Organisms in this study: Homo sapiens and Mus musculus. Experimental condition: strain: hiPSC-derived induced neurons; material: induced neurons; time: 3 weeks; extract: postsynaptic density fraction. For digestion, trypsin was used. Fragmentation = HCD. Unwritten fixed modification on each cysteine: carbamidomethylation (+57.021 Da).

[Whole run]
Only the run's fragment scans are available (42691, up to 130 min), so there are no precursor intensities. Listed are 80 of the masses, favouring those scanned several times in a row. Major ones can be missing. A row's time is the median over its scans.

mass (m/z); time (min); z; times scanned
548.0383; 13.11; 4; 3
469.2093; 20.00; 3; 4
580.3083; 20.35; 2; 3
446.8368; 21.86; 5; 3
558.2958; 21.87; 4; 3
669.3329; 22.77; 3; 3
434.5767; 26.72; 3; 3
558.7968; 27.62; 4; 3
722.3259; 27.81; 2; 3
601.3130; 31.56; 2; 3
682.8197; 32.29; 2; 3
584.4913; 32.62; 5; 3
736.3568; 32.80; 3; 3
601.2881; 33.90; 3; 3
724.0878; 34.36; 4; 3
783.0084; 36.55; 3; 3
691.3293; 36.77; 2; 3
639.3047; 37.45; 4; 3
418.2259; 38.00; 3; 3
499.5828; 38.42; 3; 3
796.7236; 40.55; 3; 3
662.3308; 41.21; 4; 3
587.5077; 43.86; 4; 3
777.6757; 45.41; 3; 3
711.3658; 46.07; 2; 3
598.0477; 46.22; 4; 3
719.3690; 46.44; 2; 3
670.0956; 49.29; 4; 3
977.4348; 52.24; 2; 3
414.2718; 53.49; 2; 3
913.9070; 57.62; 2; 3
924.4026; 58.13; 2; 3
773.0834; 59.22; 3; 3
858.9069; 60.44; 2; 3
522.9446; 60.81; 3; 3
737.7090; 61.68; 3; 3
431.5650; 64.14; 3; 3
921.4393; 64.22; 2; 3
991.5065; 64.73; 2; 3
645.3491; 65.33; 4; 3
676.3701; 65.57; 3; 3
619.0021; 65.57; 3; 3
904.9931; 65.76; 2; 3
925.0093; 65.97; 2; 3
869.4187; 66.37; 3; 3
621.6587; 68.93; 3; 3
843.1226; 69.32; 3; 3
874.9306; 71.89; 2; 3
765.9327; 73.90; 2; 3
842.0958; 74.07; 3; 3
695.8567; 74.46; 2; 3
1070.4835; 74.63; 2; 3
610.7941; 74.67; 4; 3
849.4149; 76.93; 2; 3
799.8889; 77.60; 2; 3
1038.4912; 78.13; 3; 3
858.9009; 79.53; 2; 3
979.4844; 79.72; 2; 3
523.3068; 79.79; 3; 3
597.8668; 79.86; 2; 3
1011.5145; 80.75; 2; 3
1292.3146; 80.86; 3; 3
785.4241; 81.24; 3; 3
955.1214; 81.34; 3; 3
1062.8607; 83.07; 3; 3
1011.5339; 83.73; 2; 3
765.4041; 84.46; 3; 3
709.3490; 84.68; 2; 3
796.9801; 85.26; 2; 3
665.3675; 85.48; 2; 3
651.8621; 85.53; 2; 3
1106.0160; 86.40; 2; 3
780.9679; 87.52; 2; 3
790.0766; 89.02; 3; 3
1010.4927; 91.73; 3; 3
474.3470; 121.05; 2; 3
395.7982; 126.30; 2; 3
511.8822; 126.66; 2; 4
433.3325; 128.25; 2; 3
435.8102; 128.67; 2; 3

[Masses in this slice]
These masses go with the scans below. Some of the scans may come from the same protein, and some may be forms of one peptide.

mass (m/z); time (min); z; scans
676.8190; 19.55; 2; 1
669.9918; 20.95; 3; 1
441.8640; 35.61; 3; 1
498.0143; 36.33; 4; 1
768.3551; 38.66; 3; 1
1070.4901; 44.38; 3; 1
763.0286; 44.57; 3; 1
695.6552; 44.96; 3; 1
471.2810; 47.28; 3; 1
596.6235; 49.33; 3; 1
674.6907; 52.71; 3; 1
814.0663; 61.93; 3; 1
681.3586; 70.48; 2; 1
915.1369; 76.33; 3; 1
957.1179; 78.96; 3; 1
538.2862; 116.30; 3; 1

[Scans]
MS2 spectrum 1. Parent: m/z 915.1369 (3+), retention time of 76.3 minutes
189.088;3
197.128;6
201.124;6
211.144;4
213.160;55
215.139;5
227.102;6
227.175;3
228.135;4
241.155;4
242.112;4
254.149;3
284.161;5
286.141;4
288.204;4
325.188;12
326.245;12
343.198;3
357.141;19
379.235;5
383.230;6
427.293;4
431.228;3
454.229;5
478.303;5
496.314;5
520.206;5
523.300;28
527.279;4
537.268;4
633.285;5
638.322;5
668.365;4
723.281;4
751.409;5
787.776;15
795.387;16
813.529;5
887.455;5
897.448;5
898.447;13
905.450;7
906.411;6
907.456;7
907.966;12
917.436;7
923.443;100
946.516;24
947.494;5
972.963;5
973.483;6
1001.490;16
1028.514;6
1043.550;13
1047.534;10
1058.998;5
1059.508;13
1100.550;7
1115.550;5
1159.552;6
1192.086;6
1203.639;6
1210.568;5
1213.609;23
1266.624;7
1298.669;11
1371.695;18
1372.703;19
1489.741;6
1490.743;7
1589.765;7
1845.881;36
Leading candidate: VILTSIDGVPGSDYINANYIDGYRK
Posterior probability: 0.50
Other candidates: VLLTSIDGVPGSDYINANYIDGYRK - 0.50
The I/L forms fit the peaks equally well.
Assignments, assuming the first: TS internal = 189.088; VP internal = 197.128; SI internal = 201.124; b2 = 213.160; LT internal = 215.139; IL internal = 227.175; IN internal = 228.135; PGS internal = 242.112; GVP internal = 254.149; IDG internal = 286.141; b3 = 326.245; PGSD internal = 357.141; b4 = 427.293; b5-H2O = 496.314; PGSDY internal = 520.206; y4 = 523.300; PGSDYI internal = 633.285; y5 = 638.322; y6 = 751.409; y7-NH3 = 897.448; y16(2+) = 923.443; y17(2+) = 972.963; y18(2+) = 1001.490; y8 = 1028.514; y19(2+) = 1058.998; y19(2+) iso1 = 1059.508; y20(2+) = 1115.550; y10 = 1213.609; y12 = 1489.741; y12 iso1 = 1490.743; y16 = 1845.881

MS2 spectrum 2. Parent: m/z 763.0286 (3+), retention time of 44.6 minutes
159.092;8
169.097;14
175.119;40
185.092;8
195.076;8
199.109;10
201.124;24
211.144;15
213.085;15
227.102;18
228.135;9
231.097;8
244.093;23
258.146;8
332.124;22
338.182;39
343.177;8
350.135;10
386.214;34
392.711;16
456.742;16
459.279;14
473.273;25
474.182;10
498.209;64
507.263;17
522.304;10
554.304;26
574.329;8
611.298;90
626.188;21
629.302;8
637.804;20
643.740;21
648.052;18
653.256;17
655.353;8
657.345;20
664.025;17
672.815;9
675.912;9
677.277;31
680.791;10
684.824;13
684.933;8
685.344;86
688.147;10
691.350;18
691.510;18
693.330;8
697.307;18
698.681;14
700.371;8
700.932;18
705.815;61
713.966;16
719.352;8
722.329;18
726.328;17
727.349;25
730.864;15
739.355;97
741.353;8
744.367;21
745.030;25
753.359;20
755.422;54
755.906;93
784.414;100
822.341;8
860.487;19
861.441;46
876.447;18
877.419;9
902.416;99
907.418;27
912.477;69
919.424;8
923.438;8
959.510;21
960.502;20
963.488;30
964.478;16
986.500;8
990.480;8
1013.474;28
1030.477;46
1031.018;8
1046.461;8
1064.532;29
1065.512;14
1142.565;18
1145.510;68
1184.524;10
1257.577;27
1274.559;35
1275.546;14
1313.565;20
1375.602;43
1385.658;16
Leading candidate: TQRPAMVQTEDQYQLCYR
Posterior probability: 0.99
Assignments: PA internal = 169.097; y1 = 175.119; b2-NH3 = 213.085; VQ internal = 228.135; TE internal = 231.097; DQ internal = 244.093; y2 = 338.182; b6(2+) = 343.177; b3 = 386.214; b7(2+) = 392.711; b8(2+) = 456.742; QTED internal = 474.182; y3 = 498.209; b9(2+) = 507.263; b5 = 554.304; y4 = 611.298; b11(2+) = 629.302; b12-NH3(2+) = 684.824; b6 = 685.344; b12(2+) = 693.330; y5-NH3 = 722.329; y5 = 739.355; b7 = 784.414; y6 = 902.416; b8 = 912.477; y7 = 1030.477; b10 = 1142.565; y8 = 1145.510; b11 = 1257.577; y9 = 1274.559; y10 = 1375.602; b12 = 1385.658

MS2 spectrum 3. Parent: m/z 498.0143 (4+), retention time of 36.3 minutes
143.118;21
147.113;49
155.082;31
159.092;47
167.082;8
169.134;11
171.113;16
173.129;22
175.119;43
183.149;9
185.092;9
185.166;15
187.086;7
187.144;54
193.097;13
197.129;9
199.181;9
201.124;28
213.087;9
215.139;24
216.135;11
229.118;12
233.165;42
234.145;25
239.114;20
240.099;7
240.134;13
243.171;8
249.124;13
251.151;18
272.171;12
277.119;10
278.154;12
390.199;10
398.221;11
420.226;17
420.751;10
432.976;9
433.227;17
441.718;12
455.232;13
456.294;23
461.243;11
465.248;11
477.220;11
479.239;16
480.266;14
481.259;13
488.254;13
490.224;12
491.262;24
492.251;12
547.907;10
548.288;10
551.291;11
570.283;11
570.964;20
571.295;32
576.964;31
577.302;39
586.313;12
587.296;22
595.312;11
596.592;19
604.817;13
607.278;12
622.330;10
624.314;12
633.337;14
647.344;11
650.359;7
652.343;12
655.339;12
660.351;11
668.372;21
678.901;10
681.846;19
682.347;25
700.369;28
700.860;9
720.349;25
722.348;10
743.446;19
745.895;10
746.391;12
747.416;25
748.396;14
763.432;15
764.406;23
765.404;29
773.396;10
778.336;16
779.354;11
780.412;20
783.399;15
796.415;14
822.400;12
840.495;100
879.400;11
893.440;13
Leading candidate: FIHTKPNRFEEVAWSK
Posterior probability: 0.99
Assignments: y1 = 147.113; imm(W) = 159.092; y2-H2O = 216.135; a2 = 233.165; y2 = 234.145; b3 = 398.221; y3 = 420.226; y14(4+) = 432.976; y14(4+) iso1 = 433.227; b4-H2O = 481.259; y4 = 491.262; y14(3+) = 576.964; y14(3+) iso1 = 577.302; y10-H2O(2+) = 624.314; y11(2+) = 681.846; y11(2+) iso1 = 682.347; b11(2+) = 700.369; y12(2+) = 745.895; y12(2+) iso1 = 746.391; y13(2+) = 796.415

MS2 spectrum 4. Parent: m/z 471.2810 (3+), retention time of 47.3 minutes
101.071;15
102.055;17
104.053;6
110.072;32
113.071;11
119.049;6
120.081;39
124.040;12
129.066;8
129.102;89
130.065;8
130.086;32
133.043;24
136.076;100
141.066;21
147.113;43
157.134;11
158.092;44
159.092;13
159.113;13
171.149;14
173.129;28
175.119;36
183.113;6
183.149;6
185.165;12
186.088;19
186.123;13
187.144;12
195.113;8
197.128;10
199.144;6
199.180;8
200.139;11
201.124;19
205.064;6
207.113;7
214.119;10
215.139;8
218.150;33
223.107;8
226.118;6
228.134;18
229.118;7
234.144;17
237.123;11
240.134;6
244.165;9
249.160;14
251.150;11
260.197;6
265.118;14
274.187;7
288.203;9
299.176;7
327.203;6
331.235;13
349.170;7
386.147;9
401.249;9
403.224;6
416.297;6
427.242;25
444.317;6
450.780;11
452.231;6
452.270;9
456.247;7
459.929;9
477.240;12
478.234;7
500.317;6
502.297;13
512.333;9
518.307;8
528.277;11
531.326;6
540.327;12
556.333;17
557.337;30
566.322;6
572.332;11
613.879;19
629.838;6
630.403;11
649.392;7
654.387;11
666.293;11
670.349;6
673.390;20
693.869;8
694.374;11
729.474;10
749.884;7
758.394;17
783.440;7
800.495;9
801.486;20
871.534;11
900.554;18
Leading candidate: NALNVVKNDLIAK
Posterior probability: 0.99
Assignments: y1-H2O = 129.102; y1-NH3 = 130.086; y1 = 147.113; a2 = 158.092; b2 = 186.088; y2-H2O = 200.139; y2-NH3 = 201.124; y2 = 218.150; b3 = 299.176; LNV internal = 327.203; y3 = 331.235; y7(2+) = 401.249; y4 = 444.317; y8(2+) = 450.780; NDLI internal = 456.247; y9(2+) = 500.317; y10(2+) = 557.337; y11(2+) = 613.879; y12(2+) = 649.392; y6 = 673.390; y7 = 801.486; y8 = 900.554

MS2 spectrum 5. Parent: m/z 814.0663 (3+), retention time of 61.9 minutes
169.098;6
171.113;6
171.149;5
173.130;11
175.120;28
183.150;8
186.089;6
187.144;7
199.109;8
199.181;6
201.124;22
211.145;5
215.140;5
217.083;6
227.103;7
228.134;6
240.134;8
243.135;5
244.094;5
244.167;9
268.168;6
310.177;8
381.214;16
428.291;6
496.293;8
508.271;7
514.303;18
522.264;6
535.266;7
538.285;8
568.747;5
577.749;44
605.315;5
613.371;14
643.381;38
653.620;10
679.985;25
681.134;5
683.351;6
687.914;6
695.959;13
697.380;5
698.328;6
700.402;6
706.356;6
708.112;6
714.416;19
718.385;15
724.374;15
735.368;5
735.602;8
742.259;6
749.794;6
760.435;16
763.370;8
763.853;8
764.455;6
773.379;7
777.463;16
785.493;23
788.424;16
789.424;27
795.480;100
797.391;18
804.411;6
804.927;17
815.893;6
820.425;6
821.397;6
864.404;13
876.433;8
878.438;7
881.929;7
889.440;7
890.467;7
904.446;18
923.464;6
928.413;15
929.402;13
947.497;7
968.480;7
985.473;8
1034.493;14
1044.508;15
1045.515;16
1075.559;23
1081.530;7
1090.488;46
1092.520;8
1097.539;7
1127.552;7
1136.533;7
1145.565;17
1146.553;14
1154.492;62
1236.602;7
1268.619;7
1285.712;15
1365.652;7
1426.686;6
Leading candidate: KQNAYIATQGPLPETM(ox)GDFWR as its M+1 isotope
Posterior probability: 0.90
Assignments: y1 = 175.120; b2-NH3 = 240.134; GPL internal = 268.168; y3 = 508.271; b10(2+) = 538.285; y9-H2O(2+) = 568.747; y9(2+) = 577.749; b5 = 605.315; b13-NH3(2+) = 683.351; b6 = 718.385; b7 = 789.424; y7-CH4SO = 864.404; b8 = 890.467; y7 = 928.413; b10 = 1075.559; y9 = 1154.492; b12 = 1285.712

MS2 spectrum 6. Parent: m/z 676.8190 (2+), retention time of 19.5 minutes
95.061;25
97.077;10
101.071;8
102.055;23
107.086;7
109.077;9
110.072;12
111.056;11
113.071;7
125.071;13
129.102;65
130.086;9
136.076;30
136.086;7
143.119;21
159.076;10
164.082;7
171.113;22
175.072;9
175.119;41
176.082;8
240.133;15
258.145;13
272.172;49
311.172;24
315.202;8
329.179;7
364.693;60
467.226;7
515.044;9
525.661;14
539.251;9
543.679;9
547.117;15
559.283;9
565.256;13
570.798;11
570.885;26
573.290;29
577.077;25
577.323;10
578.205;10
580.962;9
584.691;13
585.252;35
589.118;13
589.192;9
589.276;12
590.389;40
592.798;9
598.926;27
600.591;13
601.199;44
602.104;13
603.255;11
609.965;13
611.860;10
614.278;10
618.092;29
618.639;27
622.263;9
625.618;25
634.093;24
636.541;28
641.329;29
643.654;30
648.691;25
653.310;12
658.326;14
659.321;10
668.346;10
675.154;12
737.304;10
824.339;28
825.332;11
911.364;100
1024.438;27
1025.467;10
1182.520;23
Leading candidate: VASALSSGSESSDR
Posterior probability: 0.99
Assignments: imm(E) = 102.055; a2 = 143.119; b2 = 171.113; y1 = 175.119; b3-H2O = 240.133; b3 = 258.145; b4-H2O = 311.172; b4 = 329.179; y11-H2O(2+) = 539.251; y7 = 737.304; y8 = 824.339; y9 = 911.364; y10 = 1024.438; y12 = 1182.520

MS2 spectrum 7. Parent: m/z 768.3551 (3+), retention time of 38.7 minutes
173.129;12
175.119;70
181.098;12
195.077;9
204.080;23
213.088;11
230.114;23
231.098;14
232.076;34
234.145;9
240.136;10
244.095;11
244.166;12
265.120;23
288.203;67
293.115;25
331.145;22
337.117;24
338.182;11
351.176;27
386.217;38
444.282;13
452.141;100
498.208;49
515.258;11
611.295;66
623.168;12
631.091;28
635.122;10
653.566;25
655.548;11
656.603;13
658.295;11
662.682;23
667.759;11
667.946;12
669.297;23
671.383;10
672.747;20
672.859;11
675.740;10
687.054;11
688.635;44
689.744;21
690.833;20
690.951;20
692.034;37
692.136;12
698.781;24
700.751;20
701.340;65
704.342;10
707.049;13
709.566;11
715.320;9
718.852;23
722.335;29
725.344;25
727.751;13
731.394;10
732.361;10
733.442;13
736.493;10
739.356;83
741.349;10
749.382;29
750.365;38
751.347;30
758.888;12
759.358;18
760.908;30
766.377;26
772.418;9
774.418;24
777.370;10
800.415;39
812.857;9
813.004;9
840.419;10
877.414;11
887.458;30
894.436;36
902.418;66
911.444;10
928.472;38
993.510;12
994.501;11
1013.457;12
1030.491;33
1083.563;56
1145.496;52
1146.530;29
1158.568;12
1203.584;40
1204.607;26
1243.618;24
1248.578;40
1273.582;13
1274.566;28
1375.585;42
Against scan 2, this peptide measures about 15.98 Da heavier. Shared peaks include scan 2's y3, y4, y5, y6, y7, y8, y9 and y10. Moved by the same mass, divided by the ion's charge: scan 2's b6 to 701.340, b6(2+) to 351.176, b8 to 928.472, b9(2+) to 515.258, b10 to 1158.568.
Leading candidate: TQRPAM(ox)VQTEDQYQLCYR
Posterior probability: 0.99
Assignments: y1 = 175.119; b2-NH3 = 213.088; b2 = 230.114; y2 = 338.182; b6(2+) = 351.176; b3 = 386.217; y3 = 498.208; b9(2+) = 515.258; y4 = 611.295; b6 = 701.340; y5-NH3 = 722.335; y5 = 739.356; a7 = 772.418; b7 = 800.415; b15-H2O(2+) = 894.436; y6 = 902.418; b8-NH3 = 911.444; b8 = 928.472; y7-NH3 = 1013.457; y7 = 1030.491; y8 = 1145.496; b10 = 1158.568; b11 = 1273.582; y9 = 1274.566; y10 = 1375.585

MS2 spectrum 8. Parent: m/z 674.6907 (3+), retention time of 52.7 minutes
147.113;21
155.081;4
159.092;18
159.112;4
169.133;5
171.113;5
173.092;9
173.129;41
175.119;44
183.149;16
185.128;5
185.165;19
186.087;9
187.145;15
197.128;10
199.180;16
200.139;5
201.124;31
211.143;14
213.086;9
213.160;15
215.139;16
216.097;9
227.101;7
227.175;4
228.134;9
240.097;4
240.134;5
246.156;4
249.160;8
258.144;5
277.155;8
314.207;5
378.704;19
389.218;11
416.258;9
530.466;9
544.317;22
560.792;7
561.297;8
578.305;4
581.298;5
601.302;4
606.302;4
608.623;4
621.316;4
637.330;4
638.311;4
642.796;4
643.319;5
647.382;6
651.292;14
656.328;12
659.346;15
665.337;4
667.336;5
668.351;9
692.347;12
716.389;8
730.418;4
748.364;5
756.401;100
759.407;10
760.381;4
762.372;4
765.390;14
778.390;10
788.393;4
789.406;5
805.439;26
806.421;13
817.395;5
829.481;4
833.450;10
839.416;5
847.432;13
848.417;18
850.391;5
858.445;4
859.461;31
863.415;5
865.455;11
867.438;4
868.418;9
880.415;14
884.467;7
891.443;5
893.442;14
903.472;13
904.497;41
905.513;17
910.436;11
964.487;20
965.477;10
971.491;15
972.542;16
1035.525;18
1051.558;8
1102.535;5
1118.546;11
Leading candidate: ANAALHNIVFSQPDQGLAR
Posterior probability: 0.99
Assignments: y1 = 175.119; b2 = 186.087; b3-NH3 = 240.097; y2 = 246.156; y7(2+) = 378.704; y4 = 416.258; y5 = 544.317; b11-H2O(2+) = 560.792; b11-NH3(2+) = 561.297; b6 = 578.305; y6 = 659.346; b7 = 692.347; y7 = 756.401; b8-NH3 = 788.393; b8 = 805.439; y8-NH3 = 867.438; y8 = 884.467; b9 = 904.497; y9 = 971.491; b10 = 1051.558; y10 = 1118.546

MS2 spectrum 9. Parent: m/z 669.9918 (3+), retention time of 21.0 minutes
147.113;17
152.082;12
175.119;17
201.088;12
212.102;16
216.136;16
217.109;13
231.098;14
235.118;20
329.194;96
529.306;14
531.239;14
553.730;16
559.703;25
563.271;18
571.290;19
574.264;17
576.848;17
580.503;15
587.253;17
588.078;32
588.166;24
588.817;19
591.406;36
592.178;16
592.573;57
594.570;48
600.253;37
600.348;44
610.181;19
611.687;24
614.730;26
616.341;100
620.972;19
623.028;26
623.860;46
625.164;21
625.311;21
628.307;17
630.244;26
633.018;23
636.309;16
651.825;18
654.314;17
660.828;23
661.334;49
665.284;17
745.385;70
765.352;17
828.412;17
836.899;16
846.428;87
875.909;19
Leading candidate: SKM(ox)QQVGGNSQTESSLPGR as its M+1 isotope
Posterior probability: 0.85
Other candidates: anything else - 0.15
Assignments: y1 = 175.119; b2 = 216.136; y3 = 329.194; y5 = 529.306; y6 = 616.341; y13-H2O(2+) = 636.309; y7 = 745.385; y8-H2O = 828.412; y8 = 846.428

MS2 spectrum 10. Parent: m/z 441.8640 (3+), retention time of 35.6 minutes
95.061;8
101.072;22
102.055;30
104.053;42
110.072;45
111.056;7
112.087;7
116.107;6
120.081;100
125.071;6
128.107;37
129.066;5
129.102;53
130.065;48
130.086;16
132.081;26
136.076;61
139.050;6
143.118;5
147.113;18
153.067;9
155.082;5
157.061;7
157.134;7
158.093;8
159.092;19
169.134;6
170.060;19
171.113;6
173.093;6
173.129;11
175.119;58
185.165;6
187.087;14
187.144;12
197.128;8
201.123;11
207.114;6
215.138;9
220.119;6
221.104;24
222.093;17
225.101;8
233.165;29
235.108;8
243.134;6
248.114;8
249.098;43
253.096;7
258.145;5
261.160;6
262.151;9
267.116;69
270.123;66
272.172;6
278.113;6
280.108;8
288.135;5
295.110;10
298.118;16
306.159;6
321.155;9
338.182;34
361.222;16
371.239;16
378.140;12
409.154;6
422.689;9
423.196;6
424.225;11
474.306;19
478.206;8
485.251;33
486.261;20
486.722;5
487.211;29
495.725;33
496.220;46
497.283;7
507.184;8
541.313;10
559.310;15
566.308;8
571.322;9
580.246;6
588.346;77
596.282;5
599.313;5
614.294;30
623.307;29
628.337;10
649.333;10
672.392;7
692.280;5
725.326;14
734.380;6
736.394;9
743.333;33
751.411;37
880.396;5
Leading candidate: EWQHEEFYR
Posterior probability: 0.99
Assignments: imm(Q) = 101.072; a1 = 102.055; imm(H) = 110.072; imm(R-NH3) = 112.087; imm(F) = 120.081; imm(Y) = 136.076; y1-NH3 = 158.093; imm(W) = 159.092; y1 = 175.119; a2 = 288.135; b2-H2O = 298.118; y2-NH3 = 321.155; y2 = 338.182; y3 = 485.251; y7-H2O(2+) = 495.725; y7-NH3(2+) = 496.220; y4-H2O = 596.282; y4 = 614.294; b5-H2O = 692.280; y5-H2O = 725.326; y5 = 743.333; y6 = 880.396

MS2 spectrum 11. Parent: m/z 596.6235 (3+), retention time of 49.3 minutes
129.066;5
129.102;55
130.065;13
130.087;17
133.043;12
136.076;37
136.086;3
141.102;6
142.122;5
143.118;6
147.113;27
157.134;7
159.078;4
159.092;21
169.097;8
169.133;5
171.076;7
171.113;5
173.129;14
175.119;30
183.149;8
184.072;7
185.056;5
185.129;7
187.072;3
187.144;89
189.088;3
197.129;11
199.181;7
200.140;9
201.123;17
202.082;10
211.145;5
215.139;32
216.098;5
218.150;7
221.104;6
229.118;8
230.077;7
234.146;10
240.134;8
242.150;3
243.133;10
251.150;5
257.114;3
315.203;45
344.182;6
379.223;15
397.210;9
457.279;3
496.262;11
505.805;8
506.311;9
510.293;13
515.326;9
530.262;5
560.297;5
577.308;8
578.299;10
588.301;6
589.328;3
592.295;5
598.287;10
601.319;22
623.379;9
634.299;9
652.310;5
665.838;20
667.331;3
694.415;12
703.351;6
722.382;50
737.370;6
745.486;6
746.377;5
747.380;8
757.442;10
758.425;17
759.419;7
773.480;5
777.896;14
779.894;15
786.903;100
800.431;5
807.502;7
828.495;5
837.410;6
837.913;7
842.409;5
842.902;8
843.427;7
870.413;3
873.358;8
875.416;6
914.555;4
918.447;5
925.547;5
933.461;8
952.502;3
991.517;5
Leading candidate: NDDGRLQACGWSLPAK
Posterior probability: 0.99
Assignments: y1-H2O = 129.102; y1-NH3 = 130.087; imm(C(cam)) = 133.043; y1 = 147.113; imm(W) = 159.092; y2-H2O = 200.140; y2-NH3 = 201.123; a2 = 202.082; y2 = 218.150; b2 = 230.077; y3 = 315.203; y5 = 515.326; y13(2+) = 722.382; y7 = 758.425; y14(2+) = 779.894; y15(2+) = 837.410; y15(2+) iso1 = 837.913; a8 = 842.409; b8 = 870.413; y8 = 918.447

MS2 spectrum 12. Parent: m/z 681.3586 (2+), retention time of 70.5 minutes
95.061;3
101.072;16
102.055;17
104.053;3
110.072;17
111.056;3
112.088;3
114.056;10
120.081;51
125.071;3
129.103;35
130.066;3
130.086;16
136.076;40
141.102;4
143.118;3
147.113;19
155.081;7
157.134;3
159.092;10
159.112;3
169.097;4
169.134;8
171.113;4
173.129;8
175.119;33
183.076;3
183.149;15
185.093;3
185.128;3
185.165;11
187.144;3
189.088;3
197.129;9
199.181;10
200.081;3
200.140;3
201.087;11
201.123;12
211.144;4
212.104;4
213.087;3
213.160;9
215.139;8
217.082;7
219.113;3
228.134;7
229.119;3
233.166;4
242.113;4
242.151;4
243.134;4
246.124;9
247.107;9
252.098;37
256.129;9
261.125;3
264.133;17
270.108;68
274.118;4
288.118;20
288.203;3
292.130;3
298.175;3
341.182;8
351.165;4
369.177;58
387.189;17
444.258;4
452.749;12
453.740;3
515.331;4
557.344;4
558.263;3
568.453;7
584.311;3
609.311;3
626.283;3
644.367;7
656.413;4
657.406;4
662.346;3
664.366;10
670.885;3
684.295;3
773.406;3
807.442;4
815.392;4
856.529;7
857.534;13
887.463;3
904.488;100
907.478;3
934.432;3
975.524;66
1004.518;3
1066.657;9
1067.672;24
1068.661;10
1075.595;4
Leading candidate: (ac)-ASSVAPYEQLVR
Posterior probability: 0.99
Assignments: imm(Q) = 101.072; imm(E) = 102.055; imm(R-NH3) = 112.088; b1 = 114.056; imm(Y) = 136.076; AP-CO internal = 141.102; VA-CO internal = 143.118; AP internal = 169.097; VA internal = 171.113; y1 = 175.119; b2-H2O = 183.076; LV-CO internal = 185.165; b2 = 201.087; LV internal = 213.160; QL internal = 242.151; PY internal = 261.125; b3-H2O = 270.108; b3 = 288.118; b4-H2O = 369.177; b4 = 387.189; y7(2+) = 452.749; y4 = 515.331; y5 = 644.367; y6 = 807.442; y7-NH3 = 887.463; y7 = 904.488; y8 = 975.524

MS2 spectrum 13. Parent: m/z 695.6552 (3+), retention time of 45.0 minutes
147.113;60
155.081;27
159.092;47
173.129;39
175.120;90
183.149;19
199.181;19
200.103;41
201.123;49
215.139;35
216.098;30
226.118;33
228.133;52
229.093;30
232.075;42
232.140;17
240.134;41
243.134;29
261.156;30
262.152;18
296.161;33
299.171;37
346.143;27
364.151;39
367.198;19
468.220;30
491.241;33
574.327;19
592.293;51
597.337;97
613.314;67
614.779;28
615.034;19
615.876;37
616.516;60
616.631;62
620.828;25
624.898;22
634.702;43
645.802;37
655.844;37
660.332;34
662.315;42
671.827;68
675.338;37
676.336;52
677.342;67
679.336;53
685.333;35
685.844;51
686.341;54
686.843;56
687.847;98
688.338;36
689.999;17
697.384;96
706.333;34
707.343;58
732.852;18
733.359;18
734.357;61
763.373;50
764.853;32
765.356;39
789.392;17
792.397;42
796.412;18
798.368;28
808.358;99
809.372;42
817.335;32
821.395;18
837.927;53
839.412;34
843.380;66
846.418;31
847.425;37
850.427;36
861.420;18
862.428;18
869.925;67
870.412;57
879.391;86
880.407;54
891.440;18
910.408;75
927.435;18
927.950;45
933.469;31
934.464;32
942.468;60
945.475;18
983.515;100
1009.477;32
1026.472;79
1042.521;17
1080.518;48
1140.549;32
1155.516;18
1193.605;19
Leading candidate: ACNPLDAGPM(ox)VVHCSAGVGR as its M+1 isotope
Posterior probability: 0.75
Other candidates: ACN(deam)PLDAGPM(ox)VVHCSAGVGR - 0.10
The extra dalton could be deamidation or an isotope peak.
Assignments, assuming the first: y1 = 175.120; b2 = 232.075; y2 = 232.140; y13(2+) = 671.827; y14-CH4SO(2+) = 675.338; y7 = 706.333; y14(2+) = 707.343; y15-CH4SO(2+) = 732.852; y15-CH4SO(2+) iso1 = 733.359; y15(2+) = 764.853; y15(2+) iso1 = 765.356; y16(2+) = 821.395; y17-CH4SO(2+) = 837.927; y8 = 843.380; y17-NH3(2+) = 861.420; y17(2+) = 869.925; y9 = 942.468

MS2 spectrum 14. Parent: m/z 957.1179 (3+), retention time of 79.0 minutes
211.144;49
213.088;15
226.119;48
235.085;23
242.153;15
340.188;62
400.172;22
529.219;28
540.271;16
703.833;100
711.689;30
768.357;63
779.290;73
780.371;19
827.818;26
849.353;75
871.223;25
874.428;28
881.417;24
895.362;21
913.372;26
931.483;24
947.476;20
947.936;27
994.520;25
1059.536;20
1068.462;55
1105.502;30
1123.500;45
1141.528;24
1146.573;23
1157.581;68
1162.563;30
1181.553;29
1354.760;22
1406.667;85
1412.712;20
Leading candidate: DGGPEGGGAGSAPIPIEPQICQATCAVMK as its M+1 isotope
Posterior probability: 0.90
Assignments: PIE internal = 340.188; y12(2+) = 703.833; y13(2+) = 768.357; y7 = 780.371; b12-H2O = 895.362; b12 = 913.372; y9 = 1068.462; b14-H2O = 1105.502; b14 = 1123.500; y10 = 1181.553; y12 = 1406.667

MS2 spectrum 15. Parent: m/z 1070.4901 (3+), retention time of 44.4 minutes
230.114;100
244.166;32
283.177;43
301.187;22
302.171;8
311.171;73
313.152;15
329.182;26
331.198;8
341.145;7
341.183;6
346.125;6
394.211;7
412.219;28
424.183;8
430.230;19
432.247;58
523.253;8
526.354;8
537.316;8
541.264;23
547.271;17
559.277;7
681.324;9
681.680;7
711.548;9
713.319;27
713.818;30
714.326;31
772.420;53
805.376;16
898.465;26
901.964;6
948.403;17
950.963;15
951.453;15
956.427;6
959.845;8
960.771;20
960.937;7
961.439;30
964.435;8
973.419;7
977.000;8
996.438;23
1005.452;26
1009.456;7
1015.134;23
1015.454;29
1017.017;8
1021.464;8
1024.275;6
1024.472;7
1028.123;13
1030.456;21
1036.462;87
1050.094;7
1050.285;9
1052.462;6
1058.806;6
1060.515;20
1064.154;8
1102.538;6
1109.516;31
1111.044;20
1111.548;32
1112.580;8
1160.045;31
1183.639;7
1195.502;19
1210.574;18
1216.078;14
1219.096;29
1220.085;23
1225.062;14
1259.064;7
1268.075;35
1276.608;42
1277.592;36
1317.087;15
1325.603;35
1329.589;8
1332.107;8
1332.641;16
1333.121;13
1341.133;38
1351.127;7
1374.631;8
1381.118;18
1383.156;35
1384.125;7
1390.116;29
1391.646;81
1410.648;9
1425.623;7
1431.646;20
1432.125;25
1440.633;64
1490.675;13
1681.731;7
Leading candidate: unknown

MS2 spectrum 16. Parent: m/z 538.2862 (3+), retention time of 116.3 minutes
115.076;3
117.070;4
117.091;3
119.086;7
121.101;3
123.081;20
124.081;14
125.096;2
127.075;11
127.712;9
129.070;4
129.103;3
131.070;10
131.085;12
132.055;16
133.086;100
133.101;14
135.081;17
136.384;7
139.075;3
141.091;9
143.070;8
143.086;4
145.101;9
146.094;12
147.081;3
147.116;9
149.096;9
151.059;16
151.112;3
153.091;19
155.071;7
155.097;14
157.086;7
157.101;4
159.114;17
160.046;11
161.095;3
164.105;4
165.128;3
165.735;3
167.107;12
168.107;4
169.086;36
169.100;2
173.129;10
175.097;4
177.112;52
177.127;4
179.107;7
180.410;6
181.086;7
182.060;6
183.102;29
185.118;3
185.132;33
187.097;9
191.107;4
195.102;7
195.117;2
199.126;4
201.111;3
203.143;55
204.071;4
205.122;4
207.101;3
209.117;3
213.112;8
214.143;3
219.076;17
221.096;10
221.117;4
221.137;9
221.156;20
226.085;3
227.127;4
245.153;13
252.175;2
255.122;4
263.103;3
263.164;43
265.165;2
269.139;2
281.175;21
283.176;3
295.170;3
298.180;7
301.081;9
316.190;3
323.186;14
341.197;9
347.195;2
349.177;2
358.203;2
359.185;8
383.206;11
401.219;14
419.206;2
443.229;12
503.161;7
Leading candidate: unidentified

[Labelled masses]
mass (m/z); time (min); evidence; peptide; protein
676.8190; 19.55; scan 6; VASALSSGSESSDR; APC2
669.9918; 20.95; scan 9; SKM(ox)QQVGGNSQTESSLPGR as its M+1 isotope; MAPK8IP3
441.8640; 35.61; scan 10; EWQHEEFYR; TRAP1
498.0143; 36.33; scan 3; FIHTKPNRFEEVAWSK; NLGN4X (or a close relative)
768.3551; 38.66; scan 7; TQRPAM(ox)VQTEDQYQLCYR; PTPRF
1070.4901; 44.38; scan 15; unknown; -
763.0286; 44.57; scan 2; TQRPAMVQTEDQYQLCYR; PTPRF
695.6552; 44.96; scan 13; ACNPLDAGPM(ox)VVHCSAGVGR as its M+1 isotope (uncertain); PTPRF
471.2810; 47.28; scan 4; NALNVVKNDLIAK; MAPK8IP3 (or a close relative)
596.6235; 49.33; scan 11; NDDGRLQACGWSLPAK; MAPK8IP3
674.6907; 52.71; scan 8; ANAALHNIVFSQPDQGLAR; APC2
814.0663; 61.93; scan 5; KQNAYIATQGPLPETM(ox)GDFWR as its M+1 isotope; PTPRF
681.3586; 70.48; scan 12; (ac)-ASSVAPYEQLVR; APC2
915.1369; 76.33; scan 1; VILTSIDGVPGSDYINANYIDGYRK (I or L uncertain); PTPRF
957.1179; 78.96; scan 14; DGGPEGGGAGSAPIPIEPQICQATCAVMK as its M+1 isotope; APC2
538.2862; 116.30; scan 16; unknown; -

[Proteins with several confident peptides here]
- Scans 1, 2, 5, 7 and 13: 4 peptides of Receptor-type tyrosine-protein phosphatase F (PTPRF, P10586). These scans cover residues 1392-1436, 1535-1554 and 1876-1893 of its 1907 residues.
- Scans 4, 9 and 11: 3 peptides of C-Jun-amino-terminal kinase-interacting protein 3 (MAPK8IP3, Q9UPT6). These scans cover residues 182-200, 435-447 and 656-671 of its 1336 residues. 1 of the peptides could also come from a close relative.
- Scans 6, 8, 12 and 14: 4 peptides of Adenomatous polyposis coli protein 2 (APC2, O95996). These scans cover residues 2-13, 347-365, 392-420 and 1975-1988 of its 2303 residues.